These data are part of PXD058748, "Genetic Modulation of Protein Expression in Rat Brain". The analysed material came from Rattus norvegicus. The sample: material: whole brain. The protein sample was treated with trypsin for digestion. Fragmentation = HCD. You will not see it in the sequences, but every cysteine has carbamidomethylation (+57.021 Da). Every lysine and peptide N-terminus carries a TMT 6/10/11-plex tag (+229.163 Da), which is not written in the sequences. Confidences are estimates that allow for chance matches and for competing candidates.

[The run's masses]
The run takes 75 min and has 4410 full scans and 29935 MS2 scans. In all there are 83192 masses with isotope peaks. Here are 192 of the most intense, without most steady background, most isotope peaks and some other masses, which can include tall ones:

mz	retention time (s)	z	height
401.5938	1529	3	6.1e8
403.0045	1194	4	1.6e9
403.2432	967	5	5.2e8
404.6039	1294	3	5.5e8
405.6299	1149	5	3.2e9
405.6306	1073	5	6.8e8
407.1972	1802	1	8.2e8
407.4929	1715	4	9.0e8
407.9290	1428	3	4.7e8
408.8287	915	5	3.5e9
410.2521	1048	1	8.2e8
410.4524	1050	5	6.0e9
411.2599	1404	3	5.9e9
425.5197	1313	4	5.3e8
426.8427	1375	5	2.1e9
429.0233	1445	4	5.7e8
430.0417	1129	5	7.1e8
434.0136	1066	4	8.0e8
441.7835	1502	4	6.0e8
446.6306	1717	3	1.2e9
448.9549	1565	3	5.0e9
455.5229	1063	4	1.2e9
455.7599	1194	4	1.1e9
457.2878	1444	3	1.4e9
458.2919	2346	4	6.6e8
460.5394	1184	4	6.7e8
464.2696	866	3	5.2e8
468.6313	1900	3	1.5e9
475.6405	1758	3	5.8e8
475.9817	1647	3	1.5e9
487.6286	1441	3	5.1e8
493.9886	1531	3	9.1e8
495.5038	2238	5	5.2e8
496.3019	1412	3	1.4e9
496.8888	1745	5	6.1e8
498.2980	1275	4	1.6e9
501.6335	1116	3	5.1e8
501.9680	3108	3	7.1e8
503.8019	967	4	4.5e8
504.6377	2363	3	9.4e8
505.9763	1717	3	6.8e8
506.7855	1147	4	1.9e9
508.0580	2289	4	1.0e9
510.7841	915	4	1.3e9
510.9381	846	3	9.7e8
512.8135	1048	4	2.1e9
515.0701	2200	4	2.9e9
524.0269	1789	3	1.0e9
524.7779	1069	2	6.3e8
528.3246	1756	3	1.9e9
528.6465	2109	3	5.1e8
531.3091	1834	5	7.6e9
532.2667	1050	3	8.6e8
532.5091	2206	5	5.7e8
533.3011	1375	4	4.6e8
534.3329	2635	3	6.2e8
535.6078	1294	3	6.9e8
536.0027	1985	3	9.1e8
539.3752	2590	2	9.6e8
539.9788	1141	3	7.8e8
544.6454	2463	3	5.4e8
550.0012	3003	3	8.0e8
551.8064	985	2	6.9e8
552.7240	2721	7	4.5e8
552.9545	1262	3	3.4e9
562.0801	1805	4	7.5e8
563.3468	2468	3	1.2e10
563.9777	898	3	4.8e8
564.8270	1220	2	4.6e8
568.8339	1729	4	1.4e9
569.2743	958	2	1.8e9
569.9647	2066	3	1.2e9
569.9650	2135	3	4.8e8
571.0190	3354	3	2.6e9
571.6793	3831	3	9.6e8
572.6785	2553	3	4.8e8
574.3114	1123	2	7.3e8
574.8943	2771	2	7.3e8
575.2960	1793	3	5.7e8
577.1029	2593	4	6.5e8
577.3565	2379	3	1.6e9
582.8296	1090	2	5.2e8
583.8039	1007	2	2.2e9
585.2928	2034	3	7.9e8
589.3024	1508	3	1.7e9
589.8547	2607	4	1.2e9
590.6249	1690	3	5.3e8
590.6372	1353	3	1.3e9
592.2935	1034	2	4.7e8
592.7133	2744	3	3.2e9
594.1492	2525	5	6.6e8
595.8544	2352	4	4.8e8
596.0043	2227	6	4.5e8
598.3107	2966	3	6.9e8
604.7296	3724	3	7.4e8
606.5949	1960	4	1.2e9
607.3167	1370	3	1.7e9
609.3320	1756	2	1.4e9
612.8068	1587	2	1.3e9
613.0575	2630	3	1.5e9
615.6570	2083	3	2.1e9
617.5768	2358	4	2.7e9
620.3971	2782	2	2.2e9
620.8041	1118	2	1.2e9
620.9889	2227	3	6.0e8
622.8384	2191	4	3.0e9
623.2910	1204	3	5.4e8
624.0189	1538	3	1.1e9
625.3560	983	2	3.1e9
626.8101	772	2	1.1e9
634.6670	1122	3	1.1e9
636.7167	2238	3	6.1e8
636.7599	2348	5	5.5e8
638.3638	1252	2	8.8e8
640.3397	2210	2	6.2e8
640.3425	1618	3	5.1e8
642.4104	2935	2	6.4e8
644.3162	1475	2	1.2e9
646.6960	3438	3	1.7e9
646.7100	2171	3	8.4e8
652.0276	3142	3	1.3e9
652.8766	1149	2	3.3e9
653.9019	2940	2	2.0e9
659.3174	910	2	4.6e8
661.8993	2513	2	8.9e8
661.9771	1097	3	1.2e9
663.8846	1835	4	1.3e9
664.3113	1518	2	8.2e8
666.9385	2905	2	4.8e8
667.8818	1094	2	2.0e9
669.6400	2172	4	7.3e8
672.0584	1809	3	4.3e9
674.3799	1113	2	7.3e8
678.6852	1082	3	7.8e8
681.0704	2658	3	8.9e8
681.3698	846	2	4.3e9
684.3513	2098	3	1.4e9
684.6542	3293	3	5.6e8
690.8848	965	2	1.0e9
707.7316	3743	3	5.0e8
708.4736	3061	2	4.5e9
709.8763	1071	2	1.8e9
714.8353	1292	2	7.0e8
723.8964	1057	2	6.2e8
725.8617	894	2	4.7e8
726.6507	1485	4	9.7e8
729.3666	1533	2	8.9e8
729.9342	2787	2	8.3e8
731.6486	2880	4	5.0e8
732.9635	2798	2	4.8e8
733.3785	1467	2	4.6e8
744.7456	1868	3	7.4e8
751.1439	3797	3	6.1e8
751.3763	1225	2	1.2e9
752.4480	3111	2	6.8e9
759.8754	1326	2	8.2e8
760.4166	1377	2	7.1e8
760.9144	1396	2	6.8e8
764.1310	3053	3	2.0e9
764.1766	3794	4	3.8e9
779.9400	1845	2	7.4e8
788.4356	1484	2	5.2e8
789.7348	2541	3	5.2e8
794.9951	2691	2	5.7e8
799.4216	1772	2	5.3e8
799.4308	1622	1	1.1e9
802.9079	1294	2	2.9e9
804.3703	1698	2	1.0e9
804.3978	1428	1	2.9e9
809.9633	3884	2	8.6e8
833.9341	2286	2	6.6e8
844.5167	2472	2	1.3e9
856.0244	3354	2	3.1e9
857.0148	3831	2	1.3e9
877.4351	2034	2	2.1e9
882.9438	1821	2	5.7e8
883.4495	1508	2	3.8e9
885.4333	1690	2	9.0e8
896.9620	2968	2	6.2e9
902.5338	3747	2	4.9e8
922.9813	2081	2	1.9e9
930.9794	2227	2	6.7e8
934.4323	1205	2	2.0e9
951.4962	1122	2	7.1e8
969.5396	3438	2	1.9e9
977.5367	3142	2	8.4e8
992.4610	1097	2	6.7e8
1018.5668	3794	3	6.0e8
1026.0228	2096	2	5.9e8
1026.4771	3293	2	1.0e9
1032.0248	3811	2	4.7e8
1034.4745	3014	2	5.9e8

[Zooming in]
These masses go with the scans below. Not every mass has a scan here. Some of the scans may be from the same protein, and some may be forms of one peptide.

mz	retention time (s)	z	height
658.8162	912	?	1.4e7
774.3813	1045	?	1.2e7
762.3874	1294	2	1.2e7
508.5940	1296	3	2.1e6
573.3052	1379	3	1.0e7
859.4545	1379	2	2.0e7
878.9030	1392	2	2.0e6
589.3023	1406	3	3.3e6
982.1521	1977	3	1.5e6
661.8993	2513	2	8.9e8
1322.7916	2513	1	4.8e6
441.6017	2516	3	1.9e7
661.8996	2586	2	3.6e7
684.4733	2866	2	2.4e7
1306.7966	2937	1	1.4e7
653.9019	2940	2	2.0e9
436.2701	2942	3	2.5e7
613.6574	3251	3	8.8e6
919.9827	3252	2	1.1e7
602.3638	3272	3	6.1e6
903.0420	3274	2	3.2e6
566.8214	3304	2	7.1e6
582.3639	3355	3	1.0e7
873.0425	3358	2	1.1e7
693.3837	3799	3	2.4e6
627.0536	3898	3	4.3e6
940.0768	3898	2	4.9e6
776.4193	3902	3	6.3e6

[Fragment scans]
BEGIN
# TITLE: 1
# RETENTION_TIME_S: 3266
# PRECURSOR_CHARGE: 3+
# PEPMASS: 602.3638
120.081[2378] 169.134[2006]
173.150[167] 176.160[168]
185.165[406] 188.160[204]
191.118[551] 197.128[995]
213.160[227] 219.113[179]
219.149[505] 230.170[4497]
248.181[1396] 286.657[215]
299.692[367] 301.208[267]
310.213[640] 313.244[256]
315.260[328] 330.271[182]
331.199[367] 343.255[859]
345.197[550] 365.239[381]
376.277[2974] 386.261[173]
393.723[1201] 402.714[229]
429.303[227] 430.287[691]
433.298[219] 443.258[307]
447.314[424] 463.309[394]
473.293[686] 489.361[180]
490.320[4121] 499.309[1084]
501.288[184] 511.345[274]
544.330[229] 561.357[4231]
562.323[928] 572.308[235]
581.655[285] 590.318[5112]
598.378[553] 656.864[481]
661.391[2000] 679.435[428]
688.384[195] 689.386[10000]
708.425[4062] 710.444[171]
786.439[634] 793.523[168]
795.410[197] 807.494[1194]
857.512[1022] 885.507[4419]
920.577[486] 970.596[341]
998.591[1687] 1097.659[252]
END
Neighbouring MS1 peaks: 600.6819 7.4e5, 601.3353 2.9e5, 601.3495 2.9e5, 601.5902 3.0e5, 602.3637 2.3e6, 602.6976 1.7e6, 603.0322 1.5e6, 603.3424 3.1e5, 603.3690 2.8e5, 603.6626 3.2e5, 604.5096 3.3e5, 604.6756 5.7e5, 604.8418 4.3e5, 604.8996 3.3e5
ID: LSCVPVLVFANK
Estimated confidence: near certain, 99%
From: ADP-ribosylation factor-like protein 3 (Arl3, P37996)
Ion assignments:
mz,ion
120.081,imm(F)
169.134,int(VP-28)
185.165,int(VL-28)
191.118,int(FA-28)
197.128,int(VP)
213.160,int(VL)
219.113,int(FA)
230.170,intact tag
310.213,int(PVL)
315.260,a1
343.255,b1
376.277,y1
430.287,b2
473.293,y2-17
490.320,y2
544.330,y3-17
561.357,y3
562.323,a3
572.308,b3-18
590.318,b3
661.391,a4
689.386,b4
708.425,y4
786.439,b5
807.494,y5
857.512,a6
885.507,b6
920.577,y6
970.596,a7
998.591,b7
1097.659,b8

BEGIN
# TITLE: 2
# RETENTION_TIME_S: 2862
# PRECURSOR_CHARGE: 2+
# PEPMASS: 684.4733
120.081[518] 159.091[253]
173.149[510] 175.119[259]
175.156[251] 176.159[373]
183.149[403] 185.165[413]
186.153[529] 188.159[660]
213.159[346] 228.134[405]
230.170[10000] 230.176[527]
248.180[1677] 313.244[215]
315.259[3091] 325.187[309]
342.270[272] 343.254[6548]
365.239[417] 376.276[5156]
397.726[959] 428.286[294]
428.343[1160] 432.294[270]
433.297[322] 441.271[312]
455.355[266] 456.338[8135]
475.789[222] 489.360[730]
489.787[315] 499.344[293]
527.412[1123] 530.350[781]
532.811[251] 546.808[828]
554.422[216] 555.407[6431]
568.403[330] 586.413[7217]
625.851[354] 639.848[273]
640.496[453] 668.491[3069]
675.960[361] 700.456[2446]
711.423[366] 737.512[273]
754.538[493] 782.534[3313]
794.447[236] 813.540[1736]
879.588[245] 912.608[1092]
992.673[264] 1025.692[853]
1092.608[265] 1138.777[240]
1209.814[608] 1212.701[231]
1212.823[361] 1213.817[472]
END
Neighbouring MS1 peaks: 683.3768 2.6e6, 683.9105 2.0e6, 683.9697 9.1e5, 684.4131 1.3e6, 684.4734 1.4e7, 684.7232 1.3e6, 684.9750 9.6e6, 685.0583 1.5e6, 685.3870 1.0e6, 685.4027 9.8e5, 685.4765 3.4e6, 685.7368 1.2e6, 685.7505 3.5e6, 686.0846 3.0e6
ID: LLVLNPIK
Estimated confidence: near certain, 99%
From: Serine/threonine-protein kinase MARK1 (Mark1, O08678)
Ion assignments:
mz,ion
185.165,int(LV-28)
213.159,int(LV)
228.134,int(LN)
230.170,intact tag
315.259,a1
325.187,int(LNP)
343.254,b1
376.276,y1
428.343,a2
456.338,b2
489.360,y2
527.412,a3
555.407,b3
568.403,y3-18
586.413,y3
640.496,a4
668.491,b4
675.960,precursor-17^2
700.456,y4
754.538,a5
782.534,b5
813.540,y5
879.588,b6
912.608,y6
992.673,b7
1025.692,y7

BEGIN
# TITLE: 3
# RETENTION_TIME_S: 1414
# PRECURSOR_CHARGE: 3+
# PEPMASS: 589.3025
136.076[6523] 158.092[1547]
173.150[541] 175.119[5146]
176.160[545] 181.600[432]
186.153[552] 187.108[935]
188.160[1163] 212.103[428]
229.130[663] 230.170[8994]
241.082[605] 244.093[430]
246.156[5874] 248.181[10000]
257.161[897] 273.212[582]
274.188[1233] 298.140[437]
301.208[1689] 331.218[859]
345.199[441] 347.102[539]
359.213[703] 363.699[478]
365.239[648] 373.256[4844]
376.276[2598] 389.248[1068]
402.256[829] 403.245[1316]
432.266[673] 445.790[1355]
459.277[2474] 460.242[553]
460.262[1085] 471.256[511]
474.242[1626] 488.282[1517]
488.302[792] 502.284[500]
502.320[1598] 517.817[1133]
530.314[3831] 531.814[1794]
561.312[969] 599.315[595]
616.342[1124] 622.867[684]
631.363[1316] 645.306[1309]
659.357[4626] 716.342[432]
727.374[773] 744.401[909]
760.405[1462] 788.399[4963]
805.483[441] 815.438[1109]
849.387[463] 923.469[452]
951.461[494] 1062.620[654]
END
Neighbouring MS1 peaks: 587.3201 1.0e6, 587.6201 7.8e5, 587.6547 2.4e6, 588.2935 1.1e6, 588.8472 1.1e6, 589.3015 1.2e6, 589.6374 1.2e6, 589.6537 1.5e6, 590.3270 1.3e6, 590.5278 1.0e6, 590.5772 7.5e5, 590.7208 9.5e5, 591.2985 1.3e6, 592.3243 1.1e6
ID: ATGAEEYAQQDVVR
Estimated confidence: near certain, 99%
From: 2',3'-cyclic-nucleotide 3'-phosphodiesterase (Cnp, P13233)
Ion assignments:
mz,ion
136.076,imm(Y)
158.092,y1-17
175.119,y1
230.170,intact tag
244.093,int(QD)
257.161,y2-17
273.212,a1
274.188,y2
301.208,b1
363.699,y6-18^2
373.256,y3
402.256,b2
459.277,b3
471.256,y4-17
488.282,y4
502.320,a4
530.314,b4
599.315,y5-17
616.342,y5
631.363,a5
645.306,y11-18^2
659.357,b5
727.374,y6-17
744.401,y6
760.405,a6
788.399,b6
815.438,y7
923.469,a7
951.461,b7

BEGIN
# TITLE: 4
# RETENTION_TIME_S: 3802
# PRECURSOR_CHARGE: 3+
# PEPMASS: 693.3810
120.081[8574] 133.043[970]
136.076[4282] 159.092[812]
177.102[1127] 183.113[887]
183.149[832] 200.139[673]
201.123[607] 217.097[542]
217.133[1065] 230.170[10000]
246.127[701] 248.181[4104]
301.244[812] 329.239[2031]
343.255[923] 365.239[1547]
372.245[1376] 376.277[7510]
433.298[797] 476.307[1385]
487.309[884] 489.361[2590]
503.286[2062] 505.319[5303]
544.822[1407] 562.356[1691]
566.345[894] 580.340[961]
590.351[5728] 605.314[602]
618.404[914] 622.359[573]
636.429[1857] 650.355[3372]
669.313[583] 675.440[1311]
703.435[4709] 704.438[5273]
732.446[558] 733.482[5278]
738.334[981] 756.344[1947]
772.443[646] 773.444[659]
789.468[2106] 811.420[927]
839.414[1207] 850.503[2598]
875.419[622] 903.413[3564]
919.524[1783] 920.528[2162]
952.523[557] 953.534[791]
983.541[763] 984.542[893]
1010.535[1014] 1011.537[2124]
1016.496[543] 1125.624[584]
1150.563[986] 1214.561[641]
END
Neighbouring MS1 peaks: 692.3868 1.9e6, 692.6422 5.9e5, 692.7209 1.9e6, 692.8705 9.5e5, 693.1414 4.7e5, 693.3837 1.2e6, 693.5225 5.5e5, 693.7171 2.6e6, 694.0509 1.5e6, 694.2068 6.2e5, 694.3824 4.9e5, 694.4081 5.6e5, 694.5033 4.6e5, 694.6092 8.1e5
ID: M[Oxidation]YESFIESLPFLK
Estimated confidence: near certain, 99%
From: cAMP-dependent protein kinase type II-beta regulatory subunit (Prkar2b, P12369)
Ion assignments:
mz,ion
120.081,imm(F)
136.076,imm(Y)
230.170,intact tag
376.277,y1
489.361,y2
605.314,b3-64
636.429,y3
669.313,b3
733.482,y4
738.334,b4-18
756.344,b4
839.414,b5-64
875.419,a5
903.413,b5
1016.496,b6
1214.561,b8-18

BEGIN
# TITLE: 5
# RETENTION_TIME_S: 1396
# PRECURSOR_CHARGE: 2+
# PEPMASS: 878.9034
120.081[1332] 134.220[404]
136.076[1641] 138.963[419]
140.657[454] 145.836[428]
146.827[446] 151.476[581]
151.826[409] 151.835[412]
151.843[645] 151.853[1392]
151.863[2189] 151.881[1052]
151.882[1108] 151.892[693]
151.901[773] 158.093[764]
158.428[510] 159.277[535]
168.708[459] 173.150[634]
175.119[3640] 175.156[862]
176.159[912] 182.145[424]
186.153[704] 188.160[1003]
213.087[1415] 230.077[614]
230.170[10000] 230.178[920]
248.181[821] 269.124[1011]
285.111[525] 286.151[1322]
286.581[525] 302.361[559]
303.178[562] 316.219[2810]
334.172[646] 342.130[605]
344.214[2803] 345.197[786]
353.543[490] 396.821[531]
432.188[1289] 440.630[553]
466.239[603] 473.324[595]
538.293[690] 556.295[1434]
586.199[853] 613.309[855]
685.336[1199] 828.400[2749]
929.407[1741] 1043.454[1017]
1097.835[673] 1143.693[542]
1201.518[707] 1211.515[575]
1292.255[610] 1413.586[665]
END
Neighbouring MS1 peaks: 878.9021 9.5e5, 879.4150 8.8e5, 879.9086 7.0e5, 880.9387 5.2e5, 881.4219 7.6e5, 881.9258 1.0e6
ID: NPDEEDNTFYQR
Estimated confidence: near certain, 99%
From: Latexin (Lxn, Q64361)
Ion assignments:
mz,ion
120.081,imm(F)
136.076,imm(Y)
158.093,y1-17
175.119,y1
230.170,intact tag
286.151,y2-17
303.178,y2
316.219,a1
342.130,int(PDE)
344.214,b1
466.239,y3
556.295,b3
586.199,int(PDEED)
613.309,y4
685.336,b4
828.400,y6
929.407,b6
1043.454,b7
1201.518,y9
1413.586,y11

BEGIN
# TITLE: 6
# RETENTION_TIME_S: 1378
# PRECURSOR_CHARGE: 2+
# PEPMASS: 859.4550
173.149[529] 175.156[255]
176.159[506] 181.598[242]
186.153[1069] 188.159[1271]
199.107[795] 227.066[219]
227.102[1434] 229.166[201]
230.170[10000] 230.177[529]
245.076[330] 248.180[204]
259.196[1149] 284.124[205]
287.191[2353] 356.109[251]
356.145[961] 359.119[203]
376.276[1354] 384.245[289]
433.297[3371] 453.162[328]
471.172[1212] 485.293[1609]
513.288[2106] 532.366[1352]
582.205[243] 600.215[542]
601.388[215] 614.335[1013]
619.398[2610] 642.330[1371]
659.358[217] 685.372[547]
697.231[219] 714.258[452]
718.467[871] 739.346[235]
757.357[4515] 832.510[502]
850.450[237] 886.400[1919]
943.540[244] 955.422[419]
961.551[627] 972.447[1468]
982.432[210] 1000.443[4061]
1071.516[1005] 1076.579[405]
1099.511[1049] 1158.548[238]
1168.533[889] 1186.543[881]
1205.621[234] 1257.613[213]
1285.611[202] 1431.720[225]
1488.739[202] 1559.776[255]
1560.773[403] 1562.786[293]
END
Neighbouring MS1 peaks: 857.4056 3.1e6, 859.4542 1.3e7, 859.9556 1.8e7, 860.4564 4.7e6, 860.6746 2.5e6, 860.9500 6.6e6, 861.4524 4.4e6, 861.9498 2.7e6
ID: GPEEDENVSVGK
Estimated confidence: near certain, 99%
From: Sodium- and chloride-dependent glycine transporter 2 (Slc6a5, P58295)
Ion assignments:
mz,ion
199.107,int(PE-28)
227.066,int(ED-18)
227.102,int(PE)
230.170,intact tag
245.076,int(ED)
259.196,a1
287.191,b1
356.145,int(PEE)
359.119,int(DEN)
376.276,y1
384.245,b2
433.297,y2
471.172,int(PEED)
485.293,a3
513.288,b3
532.366,y3
600.215,int(PEEDE)
601.388,y4-18
614.335,a4
619.398,y4
642.330,b4
714.258,int(PEEDEN)
718.467,y5
739.346,b5-18
757.357,b5
832.510,y6
850.450,precursor-18^2
886.400,b6
943.540,y7-18
961.551,y7
972.447,a7
982.432,b7-18
1000.443,b7
1071.516,a8
1076.579,y8
1099.511,b8
1158.548,a9
1168.533,b9-18
1186.543,b9
1205.621,y9
1257.613,a10
1285.611,b10
1431.720,y11

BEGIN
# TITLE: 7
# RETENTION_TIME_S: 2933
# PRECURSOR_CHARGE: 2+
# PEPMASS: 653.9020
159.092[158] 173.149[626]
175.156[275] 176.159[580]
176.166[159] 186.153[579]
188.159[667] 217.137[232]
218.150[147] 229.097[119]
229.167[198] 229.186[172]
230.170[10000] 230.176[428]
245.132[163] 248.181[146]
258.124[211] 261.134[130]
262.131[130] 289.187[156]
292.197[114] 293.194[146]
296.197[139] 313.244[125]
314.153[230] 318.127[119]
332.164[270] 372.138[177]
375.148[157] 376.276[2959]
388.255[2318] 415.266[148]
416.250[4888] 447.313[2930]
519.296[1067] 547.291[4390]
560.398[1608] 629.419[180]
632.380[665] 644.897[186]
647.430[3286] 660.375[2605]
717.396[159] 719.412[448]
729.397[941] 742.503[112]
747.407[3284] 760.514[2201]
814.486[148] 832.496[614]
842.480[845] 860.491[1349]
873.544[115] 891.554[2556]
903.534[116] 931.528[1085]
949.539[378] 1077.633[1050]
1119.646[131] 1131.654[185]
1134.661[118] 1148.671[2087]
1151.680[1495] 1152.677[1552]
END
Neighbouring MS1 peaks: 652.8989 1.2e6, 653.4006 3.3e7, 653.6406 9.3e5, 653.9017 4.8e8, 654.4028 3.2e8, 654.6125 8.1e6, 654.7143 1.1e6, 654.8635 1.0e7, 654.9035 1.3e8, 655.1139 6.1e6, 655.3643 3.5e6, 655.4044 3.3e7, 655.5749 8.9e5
ID: WMLSLAK
Estimated confidence: near certain, 99%
From: 2',3'-cyclic-nucleotide 3'-phosphodiesterase (Cnp, P13233)
Ion assignments:
mz,ion
159.092,imm(W)
217.137,int(ML-28)
230.170,intact tag
245.132,int(ML)
314.153,int(MLS-18)
332.164,int(MLS)
376.276,y1
388.255,a1
416.250,b1
447.313,y2
519.296,a2
547.291,b2
560.398,y3
629.419,y4-18
632.380,a3
644.897,precursor-18^2
647.430,y4
660.375,b3
719.412,a4
729.397,b4-18
742.503,y5-18
747.407,b4
760.514,y5
832.496,a5
842.480,b5-18
860.491,b5
873.544,y6-18
891.554,y6
903.534,a6
931.528,b6

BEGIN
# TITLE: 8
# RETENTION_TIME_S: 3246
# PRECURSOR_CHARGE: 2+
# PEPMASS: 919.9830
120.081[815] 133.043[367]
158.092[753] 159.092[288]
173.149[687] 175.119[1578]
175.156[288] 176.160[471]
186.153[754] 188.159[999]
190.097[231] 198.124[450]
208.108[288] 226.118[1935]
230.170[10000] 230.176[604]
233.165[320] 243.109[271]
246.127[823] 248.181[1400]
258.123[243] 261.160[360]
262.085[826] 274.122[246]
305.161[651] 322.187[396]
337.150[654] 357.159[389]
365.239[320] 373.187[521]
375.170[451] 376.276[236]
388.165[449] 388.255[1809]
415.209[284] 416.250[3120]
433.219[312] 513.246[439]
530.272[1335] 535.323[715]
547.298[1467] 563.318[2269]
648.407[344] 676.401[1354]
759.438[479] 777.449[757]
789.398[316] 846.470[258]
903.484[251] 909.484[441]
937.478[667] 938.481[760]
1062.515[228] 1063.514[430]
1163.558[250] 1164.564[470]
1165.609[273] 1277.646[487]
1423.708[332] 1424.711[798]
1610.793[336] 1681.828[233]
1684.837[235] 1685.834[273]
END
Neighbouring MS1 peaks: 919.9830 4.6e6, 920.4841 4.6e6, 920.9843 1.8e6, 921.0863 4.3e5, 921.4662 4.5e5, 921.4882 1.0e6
ID: WFLTCINQPQFR
Estimated confidence: near certain, 99%
From: Elongation factor 1-gamma (Eef1g, Q68FR6)
Ion assignments:
mz,ion
120.081,imm(F)
133.043,imm(C(cam))
158.092,y1-17
159.092,imm(W)
175.119,y1
230.170,intact tag
305.161,y2-17
322.187,y2
357.159,int(LTC-18)
373.187,int(PQF)
375.170,int(LTC)
388.165,int(CIN)
388.255,a1
416.250,b1
433.219,y3-17
530.272,y4-17
535.323,a2
547.298,y4
563.318,b2
648.407,a3
676.401,b3
759.438,b4-18
777.449,b4
789.398,y6
909.484,a5
937.478,b5
938.481,b5 13C
1062.515,y8
1163.558,y9
1423.708,y11

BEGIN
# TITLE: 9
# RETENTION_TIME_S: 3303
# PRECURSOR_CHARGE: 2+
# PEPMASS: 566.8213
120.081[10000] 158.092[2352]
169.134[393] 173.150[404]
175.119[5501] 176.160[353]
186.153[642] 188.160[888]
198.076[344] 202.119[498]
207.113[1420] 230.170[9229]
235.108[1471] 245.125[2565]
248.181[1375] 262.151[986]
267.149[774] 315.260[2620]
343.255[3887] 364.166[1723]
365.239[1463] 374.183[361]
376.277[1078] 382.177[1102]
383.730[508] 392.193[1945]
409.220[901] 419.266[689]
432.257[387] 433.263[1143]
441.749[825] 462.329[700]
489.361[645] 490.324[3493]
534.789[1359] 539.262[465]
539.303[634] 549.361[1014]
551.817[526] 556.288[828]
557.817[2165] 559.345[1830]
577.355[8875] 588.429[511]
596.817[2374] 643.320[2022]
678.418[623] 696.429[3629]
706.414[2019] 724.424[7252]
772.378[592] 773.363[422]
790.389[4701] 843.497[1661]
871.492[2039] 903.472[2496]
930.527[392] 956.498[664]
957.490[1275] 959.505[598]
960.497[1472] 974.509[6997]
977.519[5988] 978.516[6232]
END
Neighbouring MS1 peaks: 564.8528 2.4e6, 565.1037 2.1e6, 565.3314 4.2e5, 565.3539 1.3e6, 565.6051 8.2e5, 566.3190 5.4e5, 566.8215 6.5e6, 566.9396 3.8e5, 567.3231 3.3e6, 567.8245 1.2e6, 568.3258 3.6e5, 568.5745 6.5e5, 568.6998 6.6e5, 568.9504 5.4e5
ID: LFSFFSR
Estimated confidence: near certain, 99%
From: RILP-like protein 1 (Rilpl1, D3ZUQ0)
Ion assignments:
mz,ion
120.081,imm(F)
158.092,y1-17
175.119,y1
207.113,int(FS-28)
230.170,intact tag
235.108,int(FS)
245.125,y2-17
262.151,y2
315.260,a1
343.255,b1
364.166,int(FSF-18)
382.177,int(FSF)
392.193,y3-17
409.220,y3
462.329,a2
490.324,b2
539.262,y4-17
549.361,a3
556.288,y4
557.817,precursor-18^2
559.345,b3-18
577.355,b3
643.320,y5
696.429,a4
706.414,b4-18
724.424,b4
772.378,y6-18
773.363,y6-17
790.389,y6
843.497,a5
871.492,b5

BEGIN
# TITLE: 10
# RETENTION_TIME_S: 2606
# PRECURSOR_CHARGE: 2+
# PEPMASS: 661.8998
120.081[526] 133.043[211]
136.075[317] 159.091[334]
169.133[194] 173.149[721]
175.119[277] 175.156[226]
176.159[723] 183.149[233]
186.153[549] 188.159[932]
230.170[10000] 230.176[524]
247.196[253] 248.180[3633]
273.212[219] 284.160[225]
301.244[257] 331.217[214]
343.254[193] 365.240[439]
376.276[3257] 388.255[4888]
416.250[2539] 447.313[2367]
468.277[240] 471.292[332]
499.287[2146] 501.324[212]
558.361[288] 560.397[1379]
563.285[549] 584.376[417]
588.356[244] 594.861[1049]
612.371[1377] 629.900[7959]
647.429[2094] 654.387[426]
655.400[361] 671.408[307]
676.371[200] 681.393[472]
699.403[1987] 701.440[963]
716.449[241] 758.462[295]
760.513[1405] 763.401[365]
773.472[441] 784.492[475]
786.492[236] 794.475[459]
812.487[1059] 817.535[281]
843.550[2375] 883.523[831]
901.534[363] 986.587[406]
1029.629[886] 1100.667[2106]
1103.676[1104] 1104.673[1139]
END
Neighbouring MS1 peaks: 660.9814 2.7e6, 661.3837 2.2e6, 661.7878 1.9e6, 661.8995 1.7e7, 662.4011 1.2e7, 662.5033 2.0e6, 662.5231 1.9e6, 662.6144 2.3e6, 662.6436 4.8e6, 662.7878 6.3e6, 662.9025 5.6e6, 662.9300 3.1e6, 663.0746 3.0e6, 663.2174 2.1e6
Against scan 7, the neutral mass is about 16.00 Da heavier. The peaks in common include that scan's b1, y1, y2, y3, y4 and y5. Shifted by that mass: that scan's b2 to 563.285, b3 to 676.371, b4 to 763.401.
ID: WM[Oxidation]LSLAK
Estimated confidence: near certain, 99%
From: 2',3'-cyclic-nucleotide 3'-phosphodiesterase (Cnp, P13233)
Ion assignments:
mz,ion
159.091,imm(W)
230.170,intact tag
376.276,y1
388.255,a1
416.250,b1
447.313,y2
499.287,b2-64
560.397,y3
563.285,b2
612.371,b3-64
629.900,precursor-64^2
647.429,y4
676.371,b3
699.403,b4-64
760.513,y5
763.401,b4
812.487,b5-64
843.550,y6-64
883.523,b6-64

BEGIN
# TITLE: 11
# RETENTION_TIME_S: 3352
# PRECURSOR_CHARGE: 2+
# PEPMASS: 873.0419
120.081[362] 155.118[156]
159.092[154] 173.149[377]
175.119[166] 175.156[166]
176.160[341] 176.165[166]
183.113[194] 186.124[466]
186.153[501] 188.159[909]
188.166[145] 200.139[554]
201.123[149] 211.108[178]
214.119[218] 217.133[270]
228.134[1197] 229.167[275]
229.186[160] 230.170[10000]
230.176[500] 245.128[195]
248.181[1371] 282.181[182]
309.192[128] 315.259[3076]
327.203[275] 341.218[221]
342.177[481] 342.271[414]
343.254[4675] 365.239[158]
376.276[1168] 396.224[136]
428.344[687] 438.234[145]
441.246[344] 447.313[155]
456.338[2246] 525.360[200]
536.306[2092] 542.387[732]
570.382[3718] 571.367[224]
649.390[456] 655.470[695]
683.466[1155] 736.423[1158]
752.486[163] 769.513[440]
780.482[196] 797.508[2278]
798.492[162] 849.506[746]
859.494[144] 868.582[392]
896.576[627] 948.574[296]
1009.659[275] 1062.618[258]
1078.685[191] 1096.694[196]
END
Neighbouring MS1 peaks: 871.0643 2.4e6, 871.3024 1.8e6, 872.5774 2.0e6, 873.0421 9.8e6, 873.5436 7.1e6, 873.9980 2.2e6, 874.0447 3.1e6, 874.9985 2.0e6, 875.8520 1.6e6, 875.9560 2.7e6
ID: LININVLSICK
Estimated confidence: near certain, 99%
From: Very-long-chain 3-oxoacyl-CoA reductase (Hsd17b12, Q6P7R8)
Ion assignments:
mz,ion
183.113,int(LS-18)
186.124,int(NV-28)
200.139,int(IN-28)
201.123,int(LS)
214.119,int(NV)
228.134,int(IN)
230.170,intact tag
315.259,a1
327.203,int(INV)
341.218,int(INI)
342.177,int(NIN)
343.254,b1
376.276,y1
428.344,a2
441.246,int(NINV)
456.338,b2
536.306,y2
542.387,a3
570.382,b3
649.390,y3
655.470,a4
683.466,b4
736.423,y4
769.513,a5
780.482,b5-17
797.508,b5
849.506,y5
868.582,a6
896.576,b6
948.574,y6
1009.659,b7
1062.618,y7
1078.685,b8-18
1096.694,b8

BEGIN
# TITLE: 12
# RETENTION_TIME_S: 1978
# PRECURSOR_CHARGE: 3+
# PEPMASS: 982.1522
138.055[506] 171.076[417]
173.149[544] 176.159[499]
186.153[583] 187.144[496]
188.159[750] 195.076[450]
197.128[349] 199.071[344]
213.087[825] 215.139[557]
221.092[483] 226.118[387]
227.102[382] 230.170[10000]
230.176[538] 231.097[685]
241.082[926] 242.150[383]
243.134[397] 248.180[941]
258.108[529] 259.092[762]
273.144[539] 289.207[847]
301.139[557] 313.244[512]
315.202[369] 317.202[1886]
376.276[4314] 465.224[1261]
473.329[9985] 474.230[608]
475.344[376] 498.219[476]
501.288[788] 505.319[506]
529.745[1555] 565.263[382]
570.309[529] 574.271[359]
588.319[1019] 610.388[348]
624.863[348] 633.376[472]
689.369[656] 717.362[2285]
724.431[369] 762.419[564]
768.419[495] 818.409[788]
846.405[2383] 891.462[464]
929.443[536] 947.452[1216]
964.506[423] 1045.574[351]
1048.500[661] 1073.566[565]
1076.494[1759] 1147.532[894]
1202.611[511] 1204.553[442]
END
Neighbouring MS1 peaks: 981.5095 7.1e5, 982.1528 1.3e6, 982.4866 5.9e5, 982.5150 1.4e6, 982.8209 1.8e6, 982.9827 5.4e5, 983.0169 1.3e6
ID: SPSSEETEAGSSTLEELQENHPK
Estimated confidence: near certain, 99%
From: URI1, prefoldin-like chaperone (Uri1, A0ABK0M3M5)
Ion assignments:
mz,ion
187.144,int(TL-28)
197.128,int(TL-18)
213.087,int(ET-18)
215.139,int(TL)
230.170,intact tag
231.097,int(ET)
241.082,int(EE-18)
242.150,int(LQ)
243.134,int(LE)
258.108,int(QE)
259.092,int(EE)
289.207,a1
317.202,b1
376.276,y1
473.329,y2
501.288,b3
570.309,b4-18
588.319,b4
610.388,y3
689.369,a5
717.362,b5
724.431,y4
818.409,a6
846.405,b6
929.443,b7-18
947.452,b7
964.506,y6-17
1048.500,a8
1076.494,b8
1147.532,b9
1204.553,b10

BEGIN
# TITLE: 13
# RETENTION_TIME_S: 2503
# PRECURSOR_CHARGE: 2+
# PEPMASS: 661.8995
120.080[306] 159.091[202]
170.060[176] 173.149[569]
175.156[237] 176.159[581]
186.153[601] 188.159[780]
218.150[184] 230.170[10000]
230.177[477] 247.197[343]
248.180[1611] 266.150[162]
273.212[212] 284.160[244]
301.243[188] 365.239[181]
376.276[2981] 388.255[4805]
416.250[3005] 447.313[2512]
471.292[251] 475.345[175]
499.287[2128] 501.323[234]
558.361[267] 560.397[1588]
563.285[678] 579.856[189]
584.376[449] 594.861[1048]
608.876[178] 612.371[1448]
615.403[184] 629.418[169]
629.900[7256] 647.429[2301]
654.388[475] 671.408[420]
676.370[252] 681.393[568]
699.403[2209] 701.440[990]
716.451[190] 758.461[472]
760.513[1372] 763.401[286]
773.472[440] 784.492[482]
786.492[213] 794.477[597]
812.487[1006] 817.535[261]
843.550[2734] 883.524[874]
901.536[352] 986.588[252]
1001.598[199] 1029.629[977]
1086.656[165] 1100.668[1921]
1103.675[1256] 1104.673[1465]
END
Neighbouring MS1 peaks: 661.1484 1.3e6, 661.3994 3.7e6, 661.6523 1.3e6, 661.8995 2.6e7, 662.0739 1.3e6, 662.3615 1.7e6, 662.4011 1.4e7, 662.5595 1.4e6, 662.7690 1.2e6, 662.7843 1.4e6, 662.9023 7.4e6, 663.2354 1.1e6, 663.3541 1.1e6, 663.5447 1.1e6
The same precursor as scan 10, but 2 min earlier. The peaks in common include that scan's b2, b3, b4, y1, y2, y3, y4 and y5.
ID: WM[Oxidation]LSLAK
Estimated confidence: near certain, 99%
From: 2',3'-cyclic-nucleotide 3'-phosphodiesterase (Cnp, P13233)
Ion assignments:
mz,ion
159.091,imm(W)
230.170,intact tag
376.276,y1
388.255,a1
416.250,b1
447.313,y2
499.287,b2-64
560.397,y3
563.285,b2
612.371,b3-64
629.418,y4-18
629.900,precursor-64^2
647.429,y4
676.370,b3
699.403,b4-64
760.513,y5
763.401,b4
812.487,b5-64
843.550,y6-64
883.524,b6-64

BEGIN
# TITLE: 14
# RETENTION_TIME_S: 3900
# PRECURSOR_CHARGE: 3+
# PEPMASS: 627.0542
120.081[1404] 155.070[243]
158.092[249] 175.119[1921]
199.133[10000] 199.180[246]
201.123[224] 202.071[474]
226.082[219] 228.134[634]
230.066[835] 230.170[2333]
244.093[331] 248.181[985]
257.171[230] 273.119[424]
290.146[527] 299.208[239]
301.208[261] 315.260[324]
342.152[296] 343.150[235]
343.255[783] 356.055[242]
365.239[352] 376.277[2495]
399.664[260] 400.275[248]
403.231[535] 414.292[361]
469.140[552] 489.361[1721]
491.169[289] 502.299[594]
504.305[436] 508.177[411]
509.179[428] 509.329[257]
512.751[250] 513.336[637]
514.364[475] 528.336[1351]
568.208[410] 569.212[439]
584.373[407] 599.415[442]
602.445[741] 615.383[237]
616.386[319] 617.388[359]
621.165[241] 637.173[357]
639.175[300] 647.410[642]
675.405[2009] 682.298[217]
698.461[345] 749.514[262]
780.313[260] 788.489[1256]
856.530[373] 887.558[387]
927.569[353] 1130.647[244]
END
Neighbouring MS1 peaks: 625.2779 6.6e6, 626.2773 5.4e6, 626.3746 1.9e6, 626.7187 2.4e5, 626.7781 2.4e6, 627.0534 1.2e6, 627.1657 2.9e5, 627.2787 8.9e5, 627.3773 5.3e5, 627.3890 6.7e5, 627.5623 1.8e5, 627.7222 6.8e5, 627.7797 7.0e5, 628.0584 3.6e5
ID: ALNFLVNEFLLK
Estimated confidence: near certain, 99%
From: RAB11-binding protein RELCH (Relch, A0A8I5ZRA1)
Ion assignments:
mz,ion
120.081,imm(F)
230.170,intact tag
301.208,b1
376.277,y1
414.292,b2
489.361,y2
528.336,b3
602.445,y3
647.410,a4
675.405,b4
749.514,y4
788.489,b5
887.558,b6
1130.647,b8

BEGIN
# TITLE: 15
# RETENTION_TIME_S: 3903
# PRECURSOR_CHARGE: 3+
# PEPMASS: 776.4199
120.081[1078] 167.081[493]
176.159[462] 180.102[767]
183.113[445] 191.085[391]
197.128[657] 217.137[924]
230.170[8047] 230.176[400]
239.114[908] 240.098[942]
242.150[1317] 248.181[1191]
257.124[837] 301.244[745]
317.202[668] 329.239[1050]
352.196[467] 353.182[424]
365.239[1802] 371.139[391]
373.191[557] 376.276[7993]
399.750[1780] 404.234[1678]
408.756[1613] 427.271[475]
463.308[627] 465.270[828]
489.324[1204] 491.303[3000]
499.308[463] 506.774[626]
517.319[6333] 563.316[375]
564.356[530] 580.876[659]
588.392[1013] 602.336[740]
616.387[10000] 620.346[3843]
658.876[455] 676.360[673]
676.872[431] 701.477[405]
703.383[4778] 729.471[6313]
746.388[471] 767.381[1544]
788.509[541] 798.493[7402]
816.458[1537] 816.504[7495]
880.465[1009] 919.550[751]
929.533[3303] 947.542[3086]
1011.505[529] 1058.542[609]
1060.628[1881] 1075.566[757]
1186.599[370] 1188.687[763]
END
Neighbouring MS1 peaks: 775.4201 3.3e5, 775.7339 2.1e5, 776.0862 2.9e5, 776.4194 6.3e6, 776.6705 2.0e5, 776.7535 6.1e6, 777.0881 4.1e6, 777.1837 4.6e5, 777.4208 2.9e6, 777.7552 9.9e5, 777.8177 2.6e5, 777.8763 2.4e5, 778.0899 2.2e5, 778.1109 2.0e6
ID: SSLVLSMLQQMLM[Oxidation]EDK
Estimated confidence: near certain, 99%
From: RAB11-binding protein RELCH (Relch, A0A8I5ZRA1)
Ion assignments:
mz,ion
230.170,intact tag
242.150,int(LQ)
257.124,int(QQ)
317.202,b1
373.191,int(MLQ)
376.276,y1
404.234,b2
489.324,a3
491.303,y2
499.308,b3-18
517.319,b3
588.392,a4
602.336,y3-18
616.387,b4
620.346,y3
701.477,a5
703.383,y4-64
729.471,b5
767.381,y4
788.509,a6
798.493,b6-18
816.504,b6
880.465,y5
919.550,a7
929.533,b7-18
947.542,b7
1011.505,y6
1060.628,b8
1075.566,y7-64
1188.687,b9

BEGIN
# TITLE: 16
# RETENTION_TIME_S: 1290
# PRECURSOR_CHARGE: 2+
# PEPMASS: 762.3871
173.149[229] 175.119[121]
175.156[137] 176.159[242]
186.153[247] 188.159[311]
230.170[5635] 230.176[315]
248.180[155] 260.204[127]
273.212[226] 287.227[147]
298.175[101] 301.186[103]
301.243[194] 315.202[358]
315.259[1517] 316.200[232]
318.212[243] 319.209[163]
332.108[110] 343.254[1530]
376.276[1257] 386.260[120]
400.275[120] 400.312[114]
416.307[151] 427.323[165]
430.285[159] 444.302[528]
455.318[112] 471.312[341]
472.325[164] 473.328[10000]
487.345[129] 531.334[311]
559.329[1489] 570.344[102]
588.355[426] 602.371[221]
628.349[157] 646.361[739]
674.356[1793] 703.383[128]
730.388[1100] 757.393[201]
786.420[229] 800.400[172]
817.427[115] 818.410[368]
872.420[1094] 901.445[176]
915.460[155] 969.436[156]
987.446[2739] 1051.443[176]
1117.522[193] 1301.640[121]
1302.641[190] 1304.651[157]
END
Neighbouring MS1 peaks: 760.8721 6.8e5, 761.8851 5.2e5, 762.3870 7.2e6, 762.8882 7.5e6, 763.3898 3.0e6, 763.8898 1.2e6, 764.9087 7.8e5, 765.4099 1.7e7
ID: ITDDM[Oxidation]DDPK
Estimated confidence: near certain, 99%
From: Protein IMPACT (Impact, Q5GFD9)
Ion assignments:
mz,ion
230.170,intact tag
315.259,a1
332.108,int(TDD)
343.254,b1
376.276,y1
416.307,a2
444.302,b2
455.318,y2-18
473.328,y2
531.334,a3
559.329,b3
570.344,y3-18
588.355,y3
646.361,a4
674.356,b4
703.383,y4
730.388,precursor-64^2
757.393,b5-64
786.420,y5-64
872.420,b6-64
901.445,y6-64
987.446,b7-64
1051.443,b7
1117.522,y8-64

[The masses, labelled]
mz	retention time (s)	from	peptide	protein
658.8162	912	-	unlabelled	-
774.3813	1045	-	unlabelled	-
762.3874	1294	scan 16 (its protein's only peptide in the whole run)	ITDDM[Oxidation]DDPK	Impact (rests on one peptide)
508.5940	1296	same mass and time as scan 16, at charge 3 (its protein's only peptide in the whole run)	ITDDM[Oxidation]DDPK	Impact (rests on one peptide)
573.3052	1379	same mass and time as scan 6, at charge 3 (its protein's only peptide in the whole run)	GPEEDENVSVGK	Slc6a5 (rests on one peptide)
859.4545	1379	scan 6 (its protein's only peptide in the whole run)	GPEEDENVSVGK	Slc6a5 (rests on one peptide)
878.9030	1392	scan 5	NPDEEDNTFYQR	Lxn
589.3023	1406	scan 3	ATGAEEYAQQDVVR	Cnp
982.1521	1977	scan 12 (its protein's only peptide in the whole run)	SPSSEETEAGSSTLEELQENHPK	Uri1 (rests on one peptide)
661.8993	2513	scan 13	WM[Oxidation]LSLAK	Cnp
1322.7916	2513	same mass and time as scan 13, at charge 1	WM[Oxidation]LSLAK	Cnp
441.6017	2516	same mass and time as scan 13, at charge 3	WM[Oxidation]LSLAK	Cnp
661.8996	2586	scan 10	WM[Oxidation]LSLAK	Cnp
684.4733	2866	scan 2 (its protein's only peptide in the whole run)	LLVLNPIK	Mark1 (rests on one peptide)
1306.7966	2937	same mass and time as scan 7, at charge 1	WMLSLAK	Cnp
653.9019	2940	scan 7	WMLSLAK	Cnp
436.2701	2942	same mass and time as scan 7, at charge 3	WMLSLAK	Cnp
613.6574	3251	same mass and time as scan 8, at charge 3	WFLTCINQPQFR	Eef1g
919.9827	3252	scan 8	WFLTCINQPQFR	Eef1g
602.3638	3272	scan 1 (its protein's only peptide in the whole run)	LSCVPVLVFANK	Arl3 (rests on one peptide)
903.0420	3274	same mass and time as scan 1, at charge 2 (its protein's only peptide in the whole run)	LSCVPVLVFANK	Arl3 (rests on one peptide)
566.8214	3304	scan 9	LFSFFSR	Rilpl1
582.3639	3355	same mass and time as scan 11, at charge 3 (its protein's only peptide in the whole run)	LININVLSICK	Hsd17b12 (rests on one peptide)
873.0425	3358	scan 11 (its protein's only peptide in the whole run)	LININVLSICK	Hsd17b12 (rests on one peptide)
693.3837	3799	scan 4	M[Oxidation]YESFIESLPFLK	Prkar2b
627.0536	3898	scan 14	ALNFLVNEFLLK	Relch
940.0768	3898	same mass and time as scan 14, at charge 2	ALNFLVNEFLLK	Relch
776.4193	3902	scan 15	SSLVLSMLQQMLM[Oxidation]EDK	Relch

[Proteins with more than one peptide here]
- Scans 3, 7, 10 and 13: 2 peptides of 2',3'-cyclic-nucleotide 3'-phosphodiesterase (Cnp, P13233). These scans cover residues 261-274 and 379-385 of its 420 residues.
- Scans 14 and 15: 2 peptides of RAB11-binding protein RELCH (Relch, A0A8I5ZRA1). These scans cover residues 258-269 and 647-662 of its 1226 residues.